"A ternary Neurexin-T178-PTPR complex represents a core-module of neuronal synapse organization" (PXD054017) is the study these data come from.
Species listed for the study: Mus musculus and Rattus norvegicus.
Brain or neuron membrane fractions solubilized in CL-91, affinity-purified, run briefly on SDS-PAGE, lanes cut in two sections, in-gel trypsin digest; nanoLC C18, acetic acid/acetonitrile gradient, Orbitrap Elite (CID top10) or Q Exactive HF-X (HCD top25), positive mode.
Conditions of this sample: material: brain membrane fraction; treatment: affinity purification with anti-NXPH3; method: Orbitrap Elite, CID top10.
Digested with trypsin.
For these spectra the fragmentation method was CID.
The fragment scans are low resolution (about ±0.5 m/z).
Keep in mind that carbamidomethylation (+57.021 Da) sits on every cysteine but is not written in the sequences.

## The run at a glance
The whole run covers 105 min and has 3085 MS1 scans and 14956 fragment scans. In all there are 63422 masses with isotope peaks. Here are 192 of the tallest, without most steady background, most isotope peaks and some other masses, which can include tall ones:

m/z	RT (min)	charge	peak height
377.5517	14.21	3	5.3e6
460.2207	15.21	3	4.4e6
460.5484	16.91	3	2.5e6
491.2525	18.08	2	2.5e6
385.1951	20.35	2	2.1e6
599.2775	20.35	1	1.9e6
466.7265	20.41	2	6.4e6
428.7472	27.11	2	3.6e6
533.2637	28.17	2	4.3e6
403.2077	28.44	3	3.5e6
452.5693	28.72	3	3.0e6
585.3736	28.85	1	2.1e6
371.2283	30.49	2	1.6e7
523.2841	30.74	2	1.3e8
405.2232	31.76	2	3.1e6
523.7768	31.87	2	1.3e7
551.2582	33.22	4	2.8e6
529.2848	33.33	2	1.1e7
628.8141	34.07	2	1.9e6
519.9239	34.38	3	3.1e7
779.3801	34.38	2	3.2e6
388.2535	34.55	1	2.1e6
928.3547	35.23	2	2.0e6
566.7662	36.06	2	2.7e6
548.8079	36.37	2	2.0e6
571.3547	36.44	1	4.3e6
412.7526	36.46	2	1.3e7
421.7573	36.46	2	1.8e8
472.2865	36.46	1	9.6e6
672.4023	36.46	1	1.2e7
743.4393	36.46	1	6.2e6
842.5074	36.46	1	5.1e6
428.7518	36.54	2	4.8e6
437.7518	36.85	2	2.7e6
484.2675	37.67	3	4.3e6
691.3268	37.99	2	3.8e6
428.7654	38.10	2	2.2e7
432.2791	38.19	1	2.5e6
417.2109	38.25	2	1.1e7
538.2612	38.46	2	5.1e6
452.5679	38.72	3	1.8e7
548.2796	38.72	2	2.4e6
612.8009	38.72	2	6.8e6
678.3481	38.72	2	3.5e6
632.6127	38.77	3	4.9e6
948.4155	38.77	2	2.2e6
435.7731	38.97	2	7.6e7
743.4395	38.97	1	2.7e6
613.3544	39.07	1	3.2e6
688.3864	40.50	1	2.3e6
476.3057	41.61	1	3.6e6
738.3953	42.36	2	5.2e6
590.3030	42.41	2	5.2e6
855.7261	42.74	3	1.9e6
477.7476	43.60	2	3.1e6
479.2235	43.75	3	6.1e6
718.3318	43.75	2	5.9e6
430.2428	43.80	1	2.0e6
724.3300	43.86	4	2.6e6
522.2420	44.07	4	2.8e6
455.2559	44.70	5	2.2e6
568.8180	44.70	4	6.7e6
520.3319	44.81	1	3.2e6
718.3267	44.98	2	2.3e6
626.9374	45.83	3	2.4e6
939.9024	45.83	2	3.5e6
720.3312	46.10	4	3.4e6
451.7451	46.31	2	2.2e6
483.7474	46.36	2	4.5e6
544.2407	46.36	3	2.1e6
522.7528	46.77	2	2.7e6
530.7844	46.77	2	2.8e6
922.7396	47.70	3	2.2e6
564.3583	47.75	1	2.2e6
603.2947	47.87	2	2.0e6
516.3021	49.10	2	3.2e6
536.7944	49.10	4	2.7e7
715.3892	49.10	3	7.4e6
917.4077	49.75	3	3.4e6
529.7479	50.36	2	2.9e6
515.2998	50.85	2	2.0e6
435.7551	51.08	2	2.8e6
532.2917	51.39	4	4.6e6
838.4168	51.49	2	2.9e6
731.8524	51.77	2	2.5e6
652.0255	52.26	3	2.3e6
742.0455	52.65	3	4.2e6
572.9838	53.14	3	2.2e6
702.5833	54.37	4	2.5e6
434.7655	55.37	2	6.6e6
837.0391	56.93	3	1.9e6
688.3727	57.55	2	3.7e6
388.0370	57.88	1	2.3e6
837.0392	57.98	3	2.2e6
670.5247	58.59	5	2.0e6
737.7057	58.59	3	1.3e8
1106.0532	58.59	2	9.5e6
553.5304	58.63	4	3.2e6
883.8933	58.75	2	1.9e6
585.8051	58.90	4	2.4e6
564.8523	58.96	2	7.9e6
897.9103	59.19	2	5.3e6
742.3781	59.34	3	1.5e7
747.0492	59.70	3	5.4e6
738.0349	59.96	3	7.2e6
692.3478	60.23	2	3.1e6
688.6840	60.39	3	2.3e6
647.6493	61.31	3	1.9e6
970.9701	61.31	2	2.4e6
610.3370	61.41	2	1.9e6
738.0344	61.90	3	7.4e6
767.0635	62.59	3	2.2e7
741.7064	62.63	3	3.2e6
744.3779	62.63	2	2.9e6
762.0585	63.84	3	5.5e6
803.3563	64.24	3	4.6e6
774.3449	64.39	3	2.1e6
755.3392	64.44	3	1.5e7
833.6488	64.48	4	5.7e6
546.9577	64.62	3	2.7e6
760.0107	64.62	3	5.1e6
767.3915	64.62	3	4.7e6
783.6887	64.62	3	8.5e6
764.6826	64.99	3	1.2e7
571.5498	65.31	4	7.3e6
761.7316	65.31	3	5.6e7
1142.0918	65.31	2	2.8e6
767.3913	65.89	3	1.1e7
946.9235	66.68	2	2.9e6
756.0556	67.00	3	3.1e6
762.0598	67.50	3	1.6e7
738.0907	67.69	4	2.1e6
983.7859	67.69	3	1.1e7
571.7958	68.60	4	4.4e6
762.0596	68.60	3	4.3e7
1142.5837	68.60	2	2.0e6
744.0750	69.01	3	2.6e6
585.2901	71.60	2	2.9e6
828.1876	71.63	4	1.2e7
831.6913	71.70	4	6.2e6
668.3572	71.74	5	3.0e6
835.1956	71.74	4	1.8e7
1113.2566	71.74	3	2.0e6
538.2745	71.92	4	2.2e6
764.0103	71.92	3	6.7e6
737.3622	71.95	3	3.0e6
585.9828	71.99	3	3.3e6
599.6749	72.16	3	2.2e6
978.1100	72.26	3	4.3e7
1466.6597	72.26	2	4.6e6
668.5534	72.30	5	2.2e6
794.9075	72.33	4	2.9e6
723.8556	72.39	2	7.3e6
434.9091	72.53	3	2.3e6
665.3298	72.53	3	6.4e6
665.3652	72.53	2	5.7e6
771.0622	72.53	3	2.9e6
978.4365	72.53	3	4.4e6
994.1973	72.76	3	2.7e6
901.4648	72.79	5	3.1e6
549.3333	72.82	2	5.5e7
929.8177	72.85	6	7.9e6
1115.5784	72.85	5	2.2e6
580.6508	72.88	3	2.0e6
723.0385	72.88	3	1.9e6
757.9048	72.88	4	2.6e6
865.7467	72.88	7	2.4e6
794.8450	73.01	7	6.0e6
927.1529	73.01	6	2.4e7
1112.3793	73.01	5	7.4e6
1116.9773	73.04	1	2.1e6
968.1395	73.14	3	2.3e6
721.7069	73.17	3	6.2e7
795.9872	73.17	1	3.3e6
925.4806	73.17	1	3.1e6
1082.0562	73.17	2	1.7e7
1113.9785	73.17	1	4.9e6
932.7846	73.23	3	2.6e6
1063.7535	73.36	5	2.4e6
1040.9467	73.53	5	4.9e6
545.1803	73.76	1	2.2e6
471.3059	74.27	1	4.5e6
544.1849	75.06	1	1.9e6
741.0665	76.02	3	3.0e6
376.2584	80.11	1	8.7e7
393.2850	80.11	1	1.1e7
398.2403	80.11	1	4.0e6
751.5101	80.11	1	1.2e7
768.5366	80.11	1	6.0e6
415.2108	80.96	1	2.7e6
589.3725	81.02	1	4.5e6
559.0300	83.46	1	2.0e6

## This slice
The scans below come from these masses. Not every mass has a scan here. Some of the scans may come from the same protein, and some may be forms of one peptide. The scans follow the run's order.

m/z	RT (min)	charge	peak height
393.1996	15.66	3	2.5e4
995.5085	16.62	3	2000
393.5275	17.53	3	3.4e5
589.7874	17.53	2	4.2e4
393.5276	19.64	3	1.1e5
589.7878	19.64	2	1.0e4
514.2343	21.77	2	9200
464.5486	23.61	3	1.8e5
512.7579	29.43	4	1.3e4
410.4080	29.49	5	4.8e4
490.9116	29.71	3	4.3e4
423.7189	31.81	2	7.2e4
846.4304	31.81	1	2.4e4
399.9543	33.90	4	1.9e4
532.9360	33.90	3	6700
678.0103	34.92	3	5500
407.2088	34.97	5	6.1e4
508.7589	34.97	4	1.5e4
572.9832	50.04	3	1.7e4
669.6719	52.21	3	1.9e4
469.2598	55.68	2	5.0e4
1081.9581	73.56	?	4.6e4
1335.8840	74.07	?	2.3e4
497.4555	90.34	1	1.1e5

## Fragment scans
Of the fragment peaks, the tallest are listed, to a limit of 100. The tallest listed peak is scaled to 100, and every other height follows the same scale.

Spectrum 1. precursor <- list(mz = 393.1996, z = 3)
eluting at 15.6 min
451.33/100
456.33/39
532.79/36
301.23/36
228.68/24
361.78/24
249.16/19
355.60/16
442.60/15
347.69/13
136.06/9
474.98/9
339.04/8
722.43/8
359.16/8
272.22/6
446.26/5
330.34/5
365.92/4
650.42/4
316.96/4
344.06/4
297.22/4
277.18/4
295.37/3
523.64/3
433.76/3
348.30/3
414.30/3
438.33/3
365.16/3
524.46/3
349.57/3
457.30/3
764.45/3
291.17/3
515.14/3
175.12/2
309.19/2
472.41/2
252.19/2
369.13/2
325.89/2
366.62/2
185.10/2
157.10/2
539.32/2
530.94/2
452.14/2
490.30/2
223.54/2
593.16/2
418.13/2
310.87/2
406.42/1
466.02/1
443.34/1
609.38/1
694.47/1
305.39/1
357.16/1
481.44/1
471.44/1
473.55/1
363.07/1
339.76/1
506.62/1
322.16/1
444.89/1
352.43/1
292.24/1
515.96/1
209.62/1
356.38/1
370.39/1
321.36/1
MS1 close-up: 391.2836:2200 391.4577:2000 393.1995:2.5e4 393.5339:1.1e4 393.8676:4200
Leading candidate: LYHNGHPSPR, 0.99
From: Transmembrane protein 240 (Tmem240, B2RWJ3)
Interpreted peaks:
* 136.06 = Y immonium
* 175.12 = y1+
* 228.68 = y4++
* 249.16 = a2+
* 272.22 = y2+
* 277.18 = b2+
* 297.22 = y5++
* 301.23 = y8+++
* 355.60 = y9+++
* 359.16 = y3+
* 361.78 = b6++
* 414.30 = b3+
* 438.33 = y4-H2O+
* 442.60 = y8-H2O++ or y8-NH3++
* 451.33 = y8++
* 456.33 = y4+
* 457.30 = y4+ isotope
* 532.79 = y9++
* 650.42 = y6+
* 722.43 = b6+
* 764.45 = y7+

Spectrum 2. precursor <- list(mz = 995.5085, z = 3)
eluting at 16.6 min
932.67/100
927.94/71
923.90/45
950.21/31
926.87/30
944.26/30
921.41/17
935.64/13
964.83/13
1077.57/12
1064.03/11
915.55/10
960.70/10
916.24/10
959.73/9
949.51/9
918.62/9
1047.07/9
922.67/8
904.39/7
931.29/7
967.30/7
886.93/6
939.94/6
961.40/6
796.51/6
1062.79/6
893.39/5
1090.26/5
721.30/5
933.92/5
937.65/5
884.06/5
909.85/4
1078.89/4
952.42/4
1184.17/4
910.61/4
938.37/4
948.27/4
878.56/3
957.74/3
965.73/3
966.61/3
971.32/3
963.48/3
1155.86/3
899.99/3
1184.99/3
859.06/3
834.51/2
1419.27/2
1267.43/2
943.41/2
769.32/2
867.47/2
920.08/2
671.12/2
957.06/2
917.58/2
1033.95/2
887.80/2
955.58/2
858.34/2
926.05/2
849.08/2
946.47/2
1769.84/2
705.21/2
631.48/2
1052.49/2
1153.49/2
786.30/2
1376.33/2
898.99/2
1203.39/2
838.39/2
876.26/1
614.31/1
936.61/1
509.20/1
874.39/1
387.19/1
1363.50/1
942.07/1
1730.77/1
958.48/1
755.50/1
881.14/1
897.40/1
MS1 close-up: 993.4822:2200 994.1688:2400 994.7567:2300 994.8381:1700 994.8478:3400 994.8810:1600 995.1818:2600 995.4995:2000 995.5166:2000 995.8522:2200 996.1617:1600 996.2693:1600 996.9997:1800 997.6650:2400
Leading candidate: none found

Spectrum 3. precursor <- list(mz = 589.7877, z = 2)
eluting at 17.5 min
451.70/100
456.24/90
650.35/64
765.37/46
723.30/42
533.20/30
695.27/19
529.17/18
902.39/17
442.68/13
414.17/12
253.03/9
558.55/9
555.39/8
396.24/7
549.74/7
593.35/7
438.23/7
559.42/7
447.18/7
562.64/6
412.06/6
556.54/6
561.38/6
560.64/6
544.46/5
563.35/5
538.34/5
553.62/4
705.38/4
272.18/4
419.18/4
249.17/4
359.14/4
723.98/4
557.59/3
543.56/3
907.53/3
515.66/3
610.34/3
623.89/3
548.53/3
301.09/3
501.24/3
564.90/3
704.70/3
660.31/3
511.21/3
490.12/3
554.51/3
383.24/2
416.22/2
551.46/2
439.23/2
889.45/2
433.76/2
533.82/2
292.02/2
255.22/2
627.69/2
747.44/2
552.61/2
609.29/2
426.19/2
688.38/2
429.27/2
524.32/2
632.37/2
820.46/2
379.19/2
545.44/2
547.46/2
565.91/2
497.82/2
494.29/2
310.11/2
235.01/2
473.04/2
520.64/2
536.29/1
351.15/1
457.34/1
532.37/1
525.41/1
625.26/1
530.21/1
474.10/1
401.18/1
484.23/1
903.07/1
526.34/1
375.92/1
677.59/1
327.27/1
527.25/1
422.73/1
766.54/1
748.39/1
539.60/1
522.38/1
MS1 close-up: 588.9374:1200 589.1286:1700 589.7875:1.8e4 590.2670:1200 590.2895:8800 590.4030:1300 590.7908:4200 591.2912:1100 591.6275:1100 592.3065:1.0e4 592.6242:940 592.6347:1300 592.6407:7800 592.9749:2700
Compared with scan 1, the neutral mass is about 0.98 Da heavier. Recurring here: scan 1's b3+, y2+, y3+, y4+, y6+, y8++ and y9++.
Leading candidate: LYHN[Deamidated]GHPSPR, 0.99
From: Transmembrane protein 240 (Tmem240, B2RWJ3)
Interpreted peaks:
* 249.17 = a2+
* 272.18 = y2+
* 359.14 = y3+
* 396.24 = b3-H2O+
* 414.17 = b3+
* 438.23 = y4-H2O+
* 442.68 = y8-H2O++
* 451.70 = y8++
* 456.24 = y4+
* 457.34 = y4+ isotope
* 501.24 = a4+
* 511.21 = b4-H2O+
* 529.17 = b4+
* 530.21 = b4+ isotope
* 533.20 = y9++
* 593.35 = y5+
* 650.35 = y6+
* 695.27 = a6+
* 705.38 = b6-H2O+
* 723.30 = b6+
* 765.37 = y7+
* 766.54 = y7+ isotope
* 889.45 = b8-H2O+
* 902.39 = y8+
* 907.53 = b8+

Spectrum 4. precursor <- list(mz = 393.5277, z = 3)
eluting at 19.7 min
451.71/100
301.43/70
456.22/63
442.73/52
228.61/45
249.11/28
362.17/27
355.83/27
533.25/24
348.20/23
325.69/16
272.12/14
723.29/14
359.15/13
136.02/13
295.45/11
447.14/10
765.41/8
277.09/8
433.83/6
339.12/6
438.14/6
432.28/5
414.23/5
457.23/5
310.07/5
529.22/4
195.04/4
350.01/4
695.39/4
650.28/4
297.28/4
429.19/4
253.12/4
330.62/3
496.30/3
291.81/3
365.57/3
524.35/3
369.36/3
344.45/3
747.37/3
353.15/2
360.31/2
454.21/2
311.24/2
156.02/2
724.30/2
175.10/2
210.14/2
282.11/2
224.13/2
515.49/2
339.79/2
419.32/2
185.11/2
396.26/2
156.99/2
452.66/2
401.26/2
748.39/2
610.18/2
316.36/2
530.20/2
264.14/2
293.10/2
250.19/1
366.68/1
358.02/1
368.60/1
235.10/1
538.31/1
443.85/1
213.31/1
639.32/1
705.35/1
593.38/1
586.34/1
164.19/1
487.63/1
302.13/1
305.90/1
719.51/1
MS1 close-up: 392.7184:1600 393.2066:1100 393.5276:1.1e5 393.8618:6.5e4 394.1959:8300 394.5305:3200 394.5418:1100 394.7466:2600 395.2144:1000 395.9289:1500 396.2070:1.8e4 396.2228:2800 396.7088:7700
The same neutral mass as scan 3, in a different charge state, but 2 min later. The peaks in common include that scan's b6+, y2+, y3+, y4+, y6+, y7+, y8++ and y9++.
Leading candidate: LYHN[Deamidated]GHPSPR, 0.99
From: Transmembrane protein 240 (Tmem240, B2RWJ3)
Interpreted peaks:
* 136.02 = Y immonium
* 175.10 = y1+
* 228.61 = y4++
* 249.11 = a2+
* 272.12 = y2+
* 277.09 = b2+
* 301.43 = y8+++
* 325.69 = y6++
* 355.83 = y9+++
* 359.15 = y3+
* 360.31 = y3+ isotope
* 362.17 = b6++
* 414.23 = b3+
* 442.73 = y8-H2O++
* 451.71 = y8++
* 454.21 = b8++
* 456.22 = y4+
* 457.23 = y4+ isotope
* 529.22 = b4+
* 530.20 = b4+ isotope
* 533.25 = y9++
* 650.28 = y6+
* 723.29 = b6+
* 724.30 = b6+ isotope
* 765.41 = y7+

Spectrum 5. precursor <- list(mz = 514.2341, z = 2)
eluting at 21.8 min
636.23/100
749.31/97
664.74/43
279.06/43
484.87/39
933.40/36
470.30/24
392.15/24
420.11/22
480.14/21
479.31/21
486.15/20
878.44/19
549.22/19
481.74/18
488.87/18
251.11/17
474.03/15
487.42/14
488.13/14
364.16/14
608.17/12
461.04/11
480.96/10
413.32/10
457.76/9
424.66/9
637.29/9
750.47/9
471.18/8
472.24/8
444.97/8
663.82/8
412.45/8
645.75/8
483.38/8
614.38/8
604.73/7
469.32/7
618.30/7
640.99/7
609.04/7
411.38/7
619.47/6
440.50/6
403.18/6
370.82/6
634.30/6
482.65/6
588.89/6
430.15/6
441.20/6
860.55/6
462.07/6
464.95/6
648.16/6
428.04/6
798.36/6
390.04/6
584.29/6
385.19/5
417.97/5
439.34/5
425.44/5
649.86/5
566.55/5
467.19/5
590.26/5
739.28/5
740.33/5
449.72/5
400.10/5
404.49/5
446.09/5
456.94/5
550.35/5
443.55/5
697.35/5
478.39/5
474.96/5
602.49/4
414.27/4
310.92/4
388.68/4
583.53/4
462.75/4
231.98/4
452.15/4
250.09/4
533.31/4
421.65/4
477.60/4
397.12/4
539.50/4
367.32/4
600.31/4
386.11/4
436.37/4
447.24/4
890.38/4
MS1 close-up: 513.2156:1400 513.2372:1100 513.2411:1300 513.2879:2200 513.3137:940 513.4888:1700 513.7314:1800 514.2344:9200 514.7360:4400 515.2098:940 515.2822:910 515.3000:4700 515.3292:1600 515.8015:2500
Leading candidate: unassigned

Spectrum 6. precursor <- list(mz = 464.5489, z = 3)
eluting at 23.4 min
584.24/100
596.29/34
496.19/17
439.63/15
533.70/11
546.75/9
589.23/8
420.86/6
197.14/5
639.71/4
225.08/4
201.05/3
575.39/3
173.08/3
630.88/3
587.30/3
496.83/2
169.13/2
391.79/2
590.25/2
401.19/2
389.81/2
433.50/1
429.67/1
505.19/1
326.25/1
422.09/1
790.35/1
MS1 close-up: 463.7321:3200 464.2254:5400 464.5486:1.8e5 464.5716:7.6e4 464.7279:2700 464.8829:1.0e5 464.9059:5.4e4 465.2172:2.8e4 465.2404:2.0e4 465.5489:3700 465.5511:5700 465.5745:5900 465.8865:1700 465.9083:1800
Leading candidate: no reliable match

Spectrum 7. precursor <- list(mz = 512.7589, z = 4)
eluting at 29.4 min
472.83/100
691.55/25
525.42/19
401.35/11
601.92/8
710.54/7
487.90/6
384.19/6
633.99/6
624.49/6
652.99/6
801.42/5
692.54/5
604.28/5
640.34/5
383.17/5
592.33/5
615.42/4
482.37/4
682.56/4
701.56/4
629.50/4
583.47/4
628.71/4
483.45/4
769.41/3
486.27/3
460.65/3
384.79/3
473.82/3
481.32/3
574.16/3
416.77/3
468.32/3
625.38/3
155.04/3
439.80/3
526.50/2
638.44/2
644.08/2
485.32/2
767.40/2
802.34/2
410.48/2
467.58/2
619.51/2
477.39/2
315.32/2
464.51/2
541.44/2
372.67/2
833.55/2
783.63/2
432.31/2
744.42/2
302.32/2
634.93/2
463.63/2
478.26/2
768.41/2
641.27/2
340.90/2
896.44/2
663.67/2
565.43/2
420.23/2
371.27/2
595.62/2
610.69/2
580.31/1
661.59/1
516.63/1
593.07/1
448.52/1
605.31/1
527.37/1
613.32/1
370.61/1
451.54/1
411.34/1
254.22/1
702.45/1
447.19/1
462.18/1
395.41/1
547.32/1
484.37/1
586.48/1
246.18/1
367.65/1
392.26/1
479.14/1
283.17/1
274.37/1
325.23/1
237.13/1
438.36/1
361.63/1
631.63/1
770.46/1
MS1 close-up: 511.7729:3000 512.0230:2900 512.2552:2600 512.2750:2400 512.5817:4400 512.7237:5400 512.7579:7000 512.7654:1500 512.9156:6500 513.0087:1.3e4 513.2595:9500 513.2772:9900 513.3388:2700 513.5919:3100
Leading candidate: RPHRPFEEPTGN[Deamidated]M[Oxidation]VHVK, 0.98
From: Transmembrane protein 240 (Tmem240, B2RWJ3)
Interpreted peaks:
* 401.35 = y7++
* 482.37 = y4+
* 525.42 = b8++
* 601.92 = b15+++
* 624.49 = b10++
* 652.99 = b11++
* 710.54 = b12++
* 801.42 = y7+
* 802.34 = y7+ isotope

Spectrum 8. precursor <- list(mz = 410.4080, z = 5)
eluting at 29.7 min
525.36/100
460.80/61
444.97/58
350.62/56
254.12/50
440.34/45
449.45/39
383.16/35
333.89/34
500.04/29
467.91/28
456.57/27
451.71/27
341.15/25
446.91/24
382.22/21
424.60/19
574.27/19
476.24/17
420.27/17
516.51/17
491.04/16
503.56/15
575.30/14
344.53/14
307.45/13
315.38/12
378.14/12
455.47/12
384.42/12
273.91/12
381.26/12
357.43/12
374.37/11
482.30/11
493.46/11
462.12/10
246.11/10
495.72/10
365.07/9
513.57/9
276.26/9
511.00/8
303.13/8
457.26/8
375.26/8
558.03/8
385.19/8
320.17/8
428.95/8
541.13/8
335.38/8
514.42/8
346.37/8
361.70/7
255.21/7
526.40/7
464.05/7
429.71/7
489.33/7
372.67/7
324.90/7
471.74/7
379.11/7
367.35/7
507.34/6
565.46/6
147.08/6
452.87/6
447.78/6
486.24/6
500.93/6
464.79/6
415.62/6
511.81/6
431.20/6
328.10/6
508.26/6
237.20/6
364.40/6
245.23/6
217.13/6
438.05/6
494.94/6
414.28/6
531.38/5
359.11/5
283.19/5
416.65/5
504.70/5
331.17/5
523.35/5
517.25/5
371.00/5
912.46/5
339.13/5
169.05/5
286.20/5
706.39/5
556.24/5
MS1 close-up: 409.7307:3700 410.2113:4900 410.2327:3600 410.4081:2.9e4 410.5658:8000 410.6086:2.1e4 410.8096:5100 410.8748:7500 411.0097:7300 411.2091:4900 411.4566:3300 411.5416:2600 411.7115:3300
Leading candidate: RPHRPFEEPTGN[Deamidated]M[Oxidation]VHVK, 0.95
From: Transmembrane protein 240 (Tmem240, B2RWJ3)
Interpreted peaks:
* 147.08 = y1+
* 246.11 = y2+
* 254.12 = b2+
* 315.38 = y5++
* 333.89 = y9+++
* 350.62 = b8+++
* 383.16 = y3+
* 451.71 = y8++
* 460.80 = b7++
* 482.30 = y4+
* 516.51 = b8-H2O++
* 525.36 = b8++
* 574.27 = b9++

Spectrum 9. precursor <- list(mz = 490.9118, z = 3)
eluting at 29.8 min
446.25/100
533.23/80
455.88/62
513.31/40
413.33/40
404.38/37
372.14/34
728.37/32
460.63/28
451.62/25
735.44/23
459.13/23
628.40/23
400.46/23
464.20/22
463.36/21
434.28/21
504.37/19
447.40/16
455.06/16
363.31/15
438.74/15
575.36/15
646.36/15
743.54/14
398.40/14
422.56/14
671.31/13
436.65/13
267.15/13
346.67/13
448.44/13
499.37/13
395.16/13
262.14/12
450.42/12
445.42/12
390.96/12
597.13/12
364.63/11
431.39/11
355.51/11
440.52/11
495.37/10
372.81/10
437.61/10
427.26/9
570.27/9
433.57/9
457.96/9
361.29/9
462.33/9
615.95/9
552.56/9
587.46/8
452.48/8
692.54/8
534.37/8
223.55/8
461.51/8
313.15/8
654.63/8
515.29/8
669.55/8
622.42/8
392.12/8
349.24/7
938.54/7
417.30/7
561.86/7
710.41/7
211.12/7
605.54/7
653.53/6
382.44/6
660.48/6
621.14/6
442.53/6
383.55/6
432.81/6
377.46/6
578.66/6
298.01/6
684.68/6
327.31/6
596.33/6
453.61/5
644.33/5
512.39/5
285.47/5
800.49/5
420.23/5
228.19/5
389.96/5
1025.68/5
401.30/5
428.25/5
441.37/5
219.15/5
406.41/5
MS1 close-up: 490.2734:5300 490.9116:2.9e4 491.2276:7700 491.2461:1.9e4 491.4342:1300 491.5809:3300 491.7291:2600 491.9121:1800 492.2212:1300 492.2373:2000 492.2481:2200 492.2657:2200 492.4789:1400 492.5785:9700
Leading candidate: SSQLD[Dehydrated]SGAPLSPSSR, 0.30; else SS[Dehydrated]QLDSGAPLSPSSR, 0.30; else S[Dehydrated]SQLDSGAPLSPSSR, 0.20; else SSQLDS[Dehydrated]GAPLSPSSR, 0.10; else none of these, 0.10
From: ubiquitinyl hydrolase 1 (Usp31, E9Q6Y8)
Interpreted peaks for the leading candidate:
* 262.14 = y2+
* 267.15 = y5++
* 349.24 = y3+
* 364.63 = b8++
* 372.14 = y7++
* 404.38 = b9-H2O++
* 413.33 = b9++
* 446.25 = y4+
* 447.40 = y4+ isotope
* 513.31 = b5+ or b11++
* 515.29 = y5-H2O+
* 533.23 = y5+
* 534.37 = y5+ isotope
* 561.86 = b12++
* 596.33 = b13-H2O++
* 628.40 = y6-H2O+
* 646.36 = y6+
* 692.54 = y14++
* 728.37 = b8+
* 743.54 = y7+
* 938.54 = b10+

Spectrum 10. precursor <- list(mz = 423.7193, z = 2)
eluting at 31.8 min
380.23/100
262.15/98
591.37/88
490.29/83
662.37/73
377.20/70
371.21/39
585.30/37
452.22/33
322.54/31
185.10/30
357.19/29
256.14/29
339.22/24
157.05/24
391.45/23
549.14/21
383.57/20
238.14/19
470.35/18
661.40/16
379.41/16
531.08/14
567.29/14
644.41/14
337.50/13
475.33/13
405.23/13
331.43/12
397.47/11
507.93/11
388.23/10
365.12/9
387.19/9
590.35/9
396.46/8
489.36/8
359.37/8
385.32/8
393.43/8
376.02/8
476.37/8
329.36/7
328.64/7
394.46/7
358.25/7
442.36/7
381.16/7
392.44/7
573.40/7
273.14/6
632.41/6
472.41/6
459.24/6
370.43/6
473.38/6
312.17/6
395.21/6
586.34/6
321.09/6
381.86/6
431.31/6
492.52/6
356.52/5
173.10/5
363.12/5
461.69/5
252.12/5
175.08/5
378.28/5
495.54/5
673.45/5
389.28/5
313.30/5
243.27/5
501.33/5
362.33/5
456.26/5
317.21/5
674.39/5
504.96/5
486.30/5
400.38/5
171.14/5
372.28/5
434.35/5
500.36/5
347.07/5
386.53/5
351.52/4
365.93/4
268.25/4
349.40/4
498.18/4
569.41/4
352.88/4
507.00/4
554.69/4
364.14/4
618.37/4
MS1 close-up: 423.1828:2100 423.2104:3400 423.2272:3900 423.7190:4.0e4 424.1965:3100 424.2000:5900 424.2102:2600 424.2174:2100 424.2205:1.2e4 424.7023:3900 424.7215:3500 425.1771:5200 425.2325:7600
Leading candidate: [Formyl]-TLQVDSR, 0.85; else none of these, 0.15
From: Protein bassoon (Bsn, O88737)
Interpreted peaks:
* 157.05 = y1-H2O+
* 175.08 = y1+
* 262.15 = y2+
* 359.37 = y6++
* 371.21 = b3+
* 372.28 = b3+ isotope
* 377.20 = y3+
* 378.28 = y3+ isotope
* 452.22 = b4-H2O+
* 459.24 = y4-NH3+
* 470.35 = b4+
* 567.29 = b5-H2O+
* 585.30 = b5+

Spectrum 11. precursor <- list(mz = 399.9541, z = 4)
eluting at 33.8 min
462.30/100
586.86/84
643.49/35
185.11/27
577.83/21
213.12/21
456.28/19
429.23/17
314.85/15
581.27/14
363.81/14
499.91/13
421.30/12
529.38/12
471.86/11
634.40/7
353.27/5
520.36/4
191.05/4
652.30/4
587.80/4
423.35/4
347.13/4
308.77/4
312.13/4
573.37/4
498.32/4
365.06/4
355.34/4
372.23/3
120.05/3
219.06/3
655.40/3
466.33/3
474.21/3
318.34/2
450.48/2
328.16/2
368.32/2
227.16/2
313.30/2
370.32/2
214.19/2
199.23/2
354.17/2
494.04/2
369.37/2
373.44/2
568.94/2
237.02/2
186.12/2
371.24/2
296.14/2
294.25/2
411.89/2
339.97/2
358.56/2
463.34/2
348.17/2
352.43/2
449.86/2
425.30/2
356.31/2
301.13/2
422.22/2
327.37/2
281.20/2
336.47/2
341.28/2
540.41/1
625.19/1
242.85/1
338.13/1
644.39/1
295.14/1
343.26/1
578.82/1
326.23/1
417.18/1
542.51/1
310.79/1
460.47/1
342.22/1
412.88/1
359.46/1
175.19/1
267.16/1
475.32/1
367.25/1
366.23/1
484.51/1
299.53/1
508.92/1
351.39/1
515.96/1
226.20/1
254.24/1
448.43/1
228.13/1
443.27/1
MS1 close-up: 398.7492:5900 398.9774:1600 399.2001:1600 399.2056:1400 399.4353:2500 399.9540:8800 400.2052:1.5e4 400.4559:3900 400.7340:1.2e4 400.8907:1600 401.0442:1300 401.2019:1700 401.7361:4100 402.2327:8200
Leading candidate: VLVLDDTN[Deamidated]HERER, 0.90
From: 2',3'-cyclic-nucleotide 3'-phosphodiesterase (Cnp, P16330)
Interpreted peaks:
* 185.11 = a2+
* 213.12 = b2+
* 312.13 = b3+
* 314.85 = y7+++
* 363.81 = y5++
* 421.30 = y6++
* 429.23 = y10+++
* 462.30 = y11+++
* 471.86 = y7++
* 499.91 = y12+++
* 529.38 = y8++
* 577.83 = y9-H2O++
* 586.86 = y9++
* 643.49 = y10++
* 655.40 = b6+

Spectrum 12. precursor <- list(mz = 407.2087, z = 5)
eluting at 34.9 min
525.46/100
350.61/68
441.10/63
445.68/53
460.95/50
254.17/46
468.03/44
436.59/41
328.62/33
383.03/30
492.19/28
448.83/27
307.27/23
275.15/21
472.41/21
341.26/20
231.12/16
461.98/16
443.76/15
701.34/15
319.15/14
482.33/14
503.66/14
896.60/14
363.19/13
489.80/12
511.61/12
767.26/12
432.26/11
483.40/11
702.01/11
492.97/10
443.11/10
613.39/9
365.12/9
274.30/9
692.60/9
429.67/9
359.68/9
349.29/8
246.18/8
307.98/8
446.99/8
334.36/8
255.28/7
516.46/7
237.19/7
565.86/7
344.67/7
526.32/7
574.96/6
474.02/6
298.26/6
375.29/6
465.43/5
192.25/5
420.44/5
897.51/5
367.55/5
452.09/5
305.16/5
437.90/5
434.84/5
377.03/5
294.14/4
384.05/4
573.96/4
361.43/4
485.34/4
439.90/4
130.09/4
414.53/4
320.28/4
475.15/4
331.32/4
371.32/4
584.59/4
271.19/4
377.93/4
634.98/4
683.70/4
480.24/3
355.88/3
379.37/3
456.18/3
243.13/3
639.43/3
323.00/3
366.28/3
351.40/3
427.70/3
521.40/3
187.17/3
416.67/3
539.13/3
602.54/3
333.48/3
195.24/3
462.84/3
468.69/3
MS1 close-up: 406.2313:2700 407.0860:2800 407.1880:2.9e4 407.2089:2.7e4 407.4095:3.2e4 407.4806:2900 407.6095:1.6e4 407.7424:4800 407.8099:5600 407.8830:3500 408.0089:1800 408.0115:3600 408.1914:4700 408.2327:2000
Relative to scan 8, this peptide measures about 16.00 Da lighter. Recurring here: that scan's b2+, b7++, b8++, b8+++, y2+ and y4+. Shifted by that mass, divided by the ion's charge: scan 8's y5++ to 307.27, y8++ to 443.76, y9+++ to 328.62.
Leading candidate: RPHRPFEEPTGN[Deamidated]MVHVK, 0.85; else none of these, 0.15
From: Transmembrane protein 240 (Tmem240, B2RWJ3)
Interpreted peaks:
* 246.18 = y2+
* 254.17 = b2+
* 274.30 = b4++
* 307.27 = y5++
* 328.62 = y9+++
* 350.61 = b8+++
* 363.19 = a3+
* 383.03 = b9+++ or y3+
* 443.76 = y8++
* 460.95 = b7++
* 482.33 = y4+
* 492.19 = y9++
* 525.46 = b8++
* 613.39 = y5+
* 701.34 = b12-H2O++

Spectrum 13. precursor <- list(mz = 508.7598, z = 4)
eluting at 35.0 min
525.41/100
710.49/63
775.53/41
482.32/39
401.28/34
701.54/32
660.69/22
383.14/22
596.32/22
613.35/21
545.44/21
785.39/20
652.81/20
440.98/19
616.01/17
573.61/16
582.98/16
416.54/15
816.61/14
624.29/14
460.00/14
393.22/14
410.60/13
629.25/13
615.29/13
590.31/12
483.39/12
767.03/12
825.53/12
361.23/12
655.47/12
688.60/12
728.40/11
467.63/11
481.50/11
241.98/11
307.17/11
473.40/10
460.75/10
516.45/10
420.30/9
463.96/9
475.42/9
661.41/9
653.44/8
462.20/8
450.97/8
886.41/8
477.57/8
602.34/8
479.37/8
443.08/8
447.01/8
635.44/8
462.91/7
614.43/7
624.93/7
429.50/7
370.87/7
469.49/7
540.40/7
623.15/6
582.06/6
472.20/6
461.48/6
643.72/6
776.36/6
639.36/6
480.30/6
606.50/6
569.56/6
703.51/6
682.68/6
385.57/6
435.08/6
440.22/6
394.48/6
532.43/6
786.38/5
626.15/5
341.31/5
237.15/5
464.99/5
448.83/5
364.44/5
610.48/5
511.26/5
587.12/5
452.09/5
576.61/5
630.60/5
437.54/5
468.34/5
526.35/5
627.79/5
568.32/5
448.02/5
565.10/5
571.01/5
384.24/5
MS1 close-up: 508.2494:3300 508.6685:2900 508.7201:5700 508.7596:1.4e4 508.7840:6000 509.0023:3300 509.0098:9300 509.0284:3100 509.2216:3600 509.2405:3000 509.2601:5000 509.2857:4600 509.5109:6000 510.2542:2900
Same neutral mass as scan 12, at another charge and at about the same time. The peaks in common include scan 12's b7++, b8++, y4+ and y5+.
Leading candidate: RPHRPFEEPTGN[Deamidated]MVHVK, 0.98
From: Transmembrane protein 240 (Tmem240, B2RWJ3)
Interpreted peaks:
* 383.14 = y3+ or b9+++
* 460.75 = b7++
* 482.32 = y4+
* 483.39 = y4+ isotope
* 516.45 = b8-H2O++
* 525.41 = b8++
* 596.32 = y5-NH3+ or b15+++
* 613.35 = y5+
* 614.43 = y5+ isotope
* 624.29 = b10++
* 652.81 = b11++
* 701.54 = b12-H2O++
* 710.49 = b12++
* 728.40 = y6+
* 775.53 = b13++
* 785.39 = y7+
* 786.38 = y7+ isotope
* 825.53 = b14++
* 886.41 = y8+

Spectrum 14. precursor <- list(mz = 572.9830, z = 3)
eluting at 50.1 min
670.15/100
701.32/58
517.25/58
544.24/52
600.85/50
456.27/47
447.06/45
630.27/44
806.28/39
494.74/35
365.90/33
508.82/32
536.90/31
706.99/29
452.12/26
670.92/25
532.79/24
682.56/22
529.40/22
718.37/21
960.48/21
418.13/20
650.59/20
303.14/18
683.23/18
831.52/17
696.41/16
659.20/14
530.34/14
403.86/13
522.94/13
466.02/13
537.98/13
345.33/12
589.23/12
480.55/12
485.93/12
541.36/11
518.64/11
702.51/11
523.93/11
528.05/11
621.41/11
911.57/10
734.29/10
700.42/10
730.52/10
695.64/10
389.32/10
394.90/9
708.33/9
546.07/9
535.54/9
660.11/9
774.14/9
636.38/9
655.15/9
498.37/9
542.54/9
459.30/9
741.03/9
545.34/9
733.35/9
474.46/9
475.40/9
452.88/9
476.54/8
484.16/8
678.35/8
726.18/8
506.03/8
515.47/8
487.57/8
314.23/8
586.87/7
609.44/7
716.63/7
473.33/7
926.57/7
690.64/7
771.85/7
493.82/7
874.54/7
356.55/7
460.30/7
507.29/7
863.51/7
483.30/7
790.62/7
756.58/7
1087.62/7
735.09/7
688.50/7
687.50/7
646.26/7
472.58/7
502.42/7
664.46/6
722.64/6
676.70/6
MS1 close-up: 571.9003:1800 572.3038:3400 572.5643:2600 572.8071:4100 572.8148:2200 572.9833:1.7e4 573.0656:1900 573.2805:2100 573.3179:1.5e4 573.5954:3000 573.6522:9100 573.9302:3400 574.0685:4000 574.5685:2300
Leading candidate: not identified

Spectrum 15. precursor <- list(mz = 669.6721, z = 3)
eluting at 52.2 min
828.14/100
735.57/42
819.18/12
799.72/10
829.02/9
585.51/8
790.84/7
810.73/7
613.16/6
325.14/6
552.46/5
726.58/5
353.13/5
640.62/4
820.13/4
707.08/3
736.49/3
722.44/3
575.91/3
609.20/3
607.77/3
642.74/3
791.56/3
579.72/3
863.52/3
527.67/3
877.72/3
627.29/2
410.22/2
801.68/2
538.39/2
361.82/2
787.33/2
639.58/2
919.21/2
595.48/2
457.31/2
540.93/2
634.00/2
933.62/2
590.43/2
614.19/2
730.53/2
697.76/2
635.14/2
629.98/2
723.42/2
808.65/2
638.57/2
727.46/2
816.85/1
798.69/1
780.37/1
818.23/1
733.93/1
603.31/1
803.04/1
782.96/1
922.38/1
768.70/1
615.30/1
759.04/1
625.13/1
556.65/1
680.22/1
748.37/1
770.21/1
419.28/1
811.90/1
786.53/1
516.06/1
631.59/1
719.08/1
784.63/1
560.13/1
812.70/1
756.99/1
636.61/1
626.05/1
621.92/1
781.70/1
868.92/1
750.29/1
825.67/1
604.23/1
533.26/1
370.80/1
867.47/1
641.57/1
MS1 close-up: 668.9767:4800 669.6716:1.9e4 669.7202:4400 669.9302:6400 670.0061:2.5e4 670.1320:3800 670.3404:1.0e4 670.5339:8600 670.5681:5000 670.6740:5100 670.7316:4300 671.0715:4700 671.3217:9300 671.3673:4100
Leading candidate: [Gln->pyro-Glu]-QAAVGQGDFSLLDHKGQPR, 0.99
From: Protein SCO2 homolog, mitochondrial (Sco2, Q8VCL2)
Interpreted peaks:
* 353.13 = b4+
* 410.22 = b5+
* 538.39 = b6+
* 575.91 = y10++
* 585.51 = y5+ or y16+++
* 595.48 = b7+
* 707.08 = y12++
* 722.44 = y6+
* 723.42 = y6+ isotope
* 735.57 = y13++
* 799.72 = y14++
* 819.18 = y15-H2O++
* 828.14 = y15++
* 877.72 = y16++

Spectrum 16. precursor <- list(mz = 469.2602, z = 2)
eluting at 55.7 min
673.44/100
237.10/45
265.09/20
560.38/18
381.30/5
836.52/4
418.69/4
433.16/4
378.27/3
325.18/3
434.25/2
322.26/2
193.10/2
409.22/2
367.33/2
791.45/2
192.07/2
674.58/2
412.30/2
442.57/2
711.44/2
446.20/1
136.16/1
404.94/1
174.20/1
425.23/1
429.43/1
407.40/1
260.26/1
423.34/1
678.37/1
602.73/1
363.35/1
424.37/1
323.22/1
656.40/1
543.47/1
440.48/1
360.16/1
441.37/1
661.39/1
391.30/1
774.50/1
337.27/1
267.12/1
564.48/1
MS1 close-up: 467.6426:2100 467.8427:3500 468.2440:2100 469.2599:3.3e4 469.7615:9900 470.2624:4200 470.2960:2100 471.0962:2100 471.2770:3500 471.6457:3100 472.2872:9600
Leading candidate: YTIHYLK, 0.98
From: Prolactin family 8, subfamily A, member 5 (Prl8a5, G3V866, Rattus norvegicus)
Interpreted peaks:
* 237.10 = a2+
* 265.09 = b2+
* 378.27 = b3+
* 560.38 = y4+
* 673.44 = y5+
* 674.58 = y5+ isotope

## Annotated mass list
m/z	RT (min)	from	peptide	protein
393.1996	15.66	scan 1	LYHNGHPSPR	Tmem240
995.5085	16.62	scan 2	unassigned	-
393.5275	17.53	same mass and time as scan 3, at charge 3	LYHN[Deamidated]GHPSPR	Tmem240
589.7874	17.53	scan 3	LYHN[Deamidated]GHPSPR	Tmem240
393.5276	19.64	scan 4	LYHN[Deamidated]GHPSPR	Tmem240
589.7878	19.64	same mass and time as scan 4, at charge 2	LYHN[Deamidated]GHPSPR	Tmem240
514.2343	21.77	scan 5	unassigned	-
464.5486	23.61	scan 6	unassigned	-
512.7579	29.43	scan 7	RPHRPFEEPTGN[Deamidated]M[Oxidation]VHVK	Tmem240
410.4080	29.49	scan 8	RPHRPFEEPTGN[Deamidated]M[Oxidation]VHVK	Tmem240
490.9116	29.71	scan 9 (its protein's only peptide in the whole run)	SSQLD[Dehydrated]SGAPLSPSSR (site uncertain)	Usp31 (rests on one peptide)
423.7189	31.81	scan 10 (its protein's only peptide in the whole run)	[Formyl]-TLQVDSR	Bsn (rests on one peptide)
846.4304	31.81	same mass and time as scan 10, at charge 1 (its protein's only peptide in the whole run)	[Formyl]-TLQVDSR	Bsn (rests on one peptide)
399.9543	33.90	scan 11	VLVLDDTN[Deamidated]HERER	Cnp
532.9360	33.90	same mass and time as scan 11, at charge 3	VLVLDDTN[Deamidated]HERER	Cnp
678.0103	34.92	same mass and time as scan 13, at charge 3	RPHRPFEEPTGN[Deamidated]MVHVK	Tmem240
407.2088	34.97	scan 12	RPHRPFEEPTGN[Deamidated]MVHVK	Tmem240
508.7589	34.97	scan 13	RPHRPFEEPTGN[Deamidated]MVHVK	Tmem240
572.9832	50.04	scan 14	unassigned	-
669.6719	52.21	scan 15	[Gln->pyro-Glu]-QAAVGQGDFSLLDHKGQPR	Sco2
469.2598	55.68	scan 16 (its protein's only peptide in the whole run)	YTIHYLK	Prl8a5 (rests on one peptide)
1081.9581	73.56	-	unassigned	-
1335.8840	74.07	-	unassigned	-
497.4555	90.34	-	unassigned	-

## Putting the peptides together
- Scans 1, 3, 4, 7, 8, 12 and 13: 2 peptides of Transmembrane protein 240 (Tmem240, B2RWJ3). These scans cover residues 143-159 and 162-171 of its 173 residues.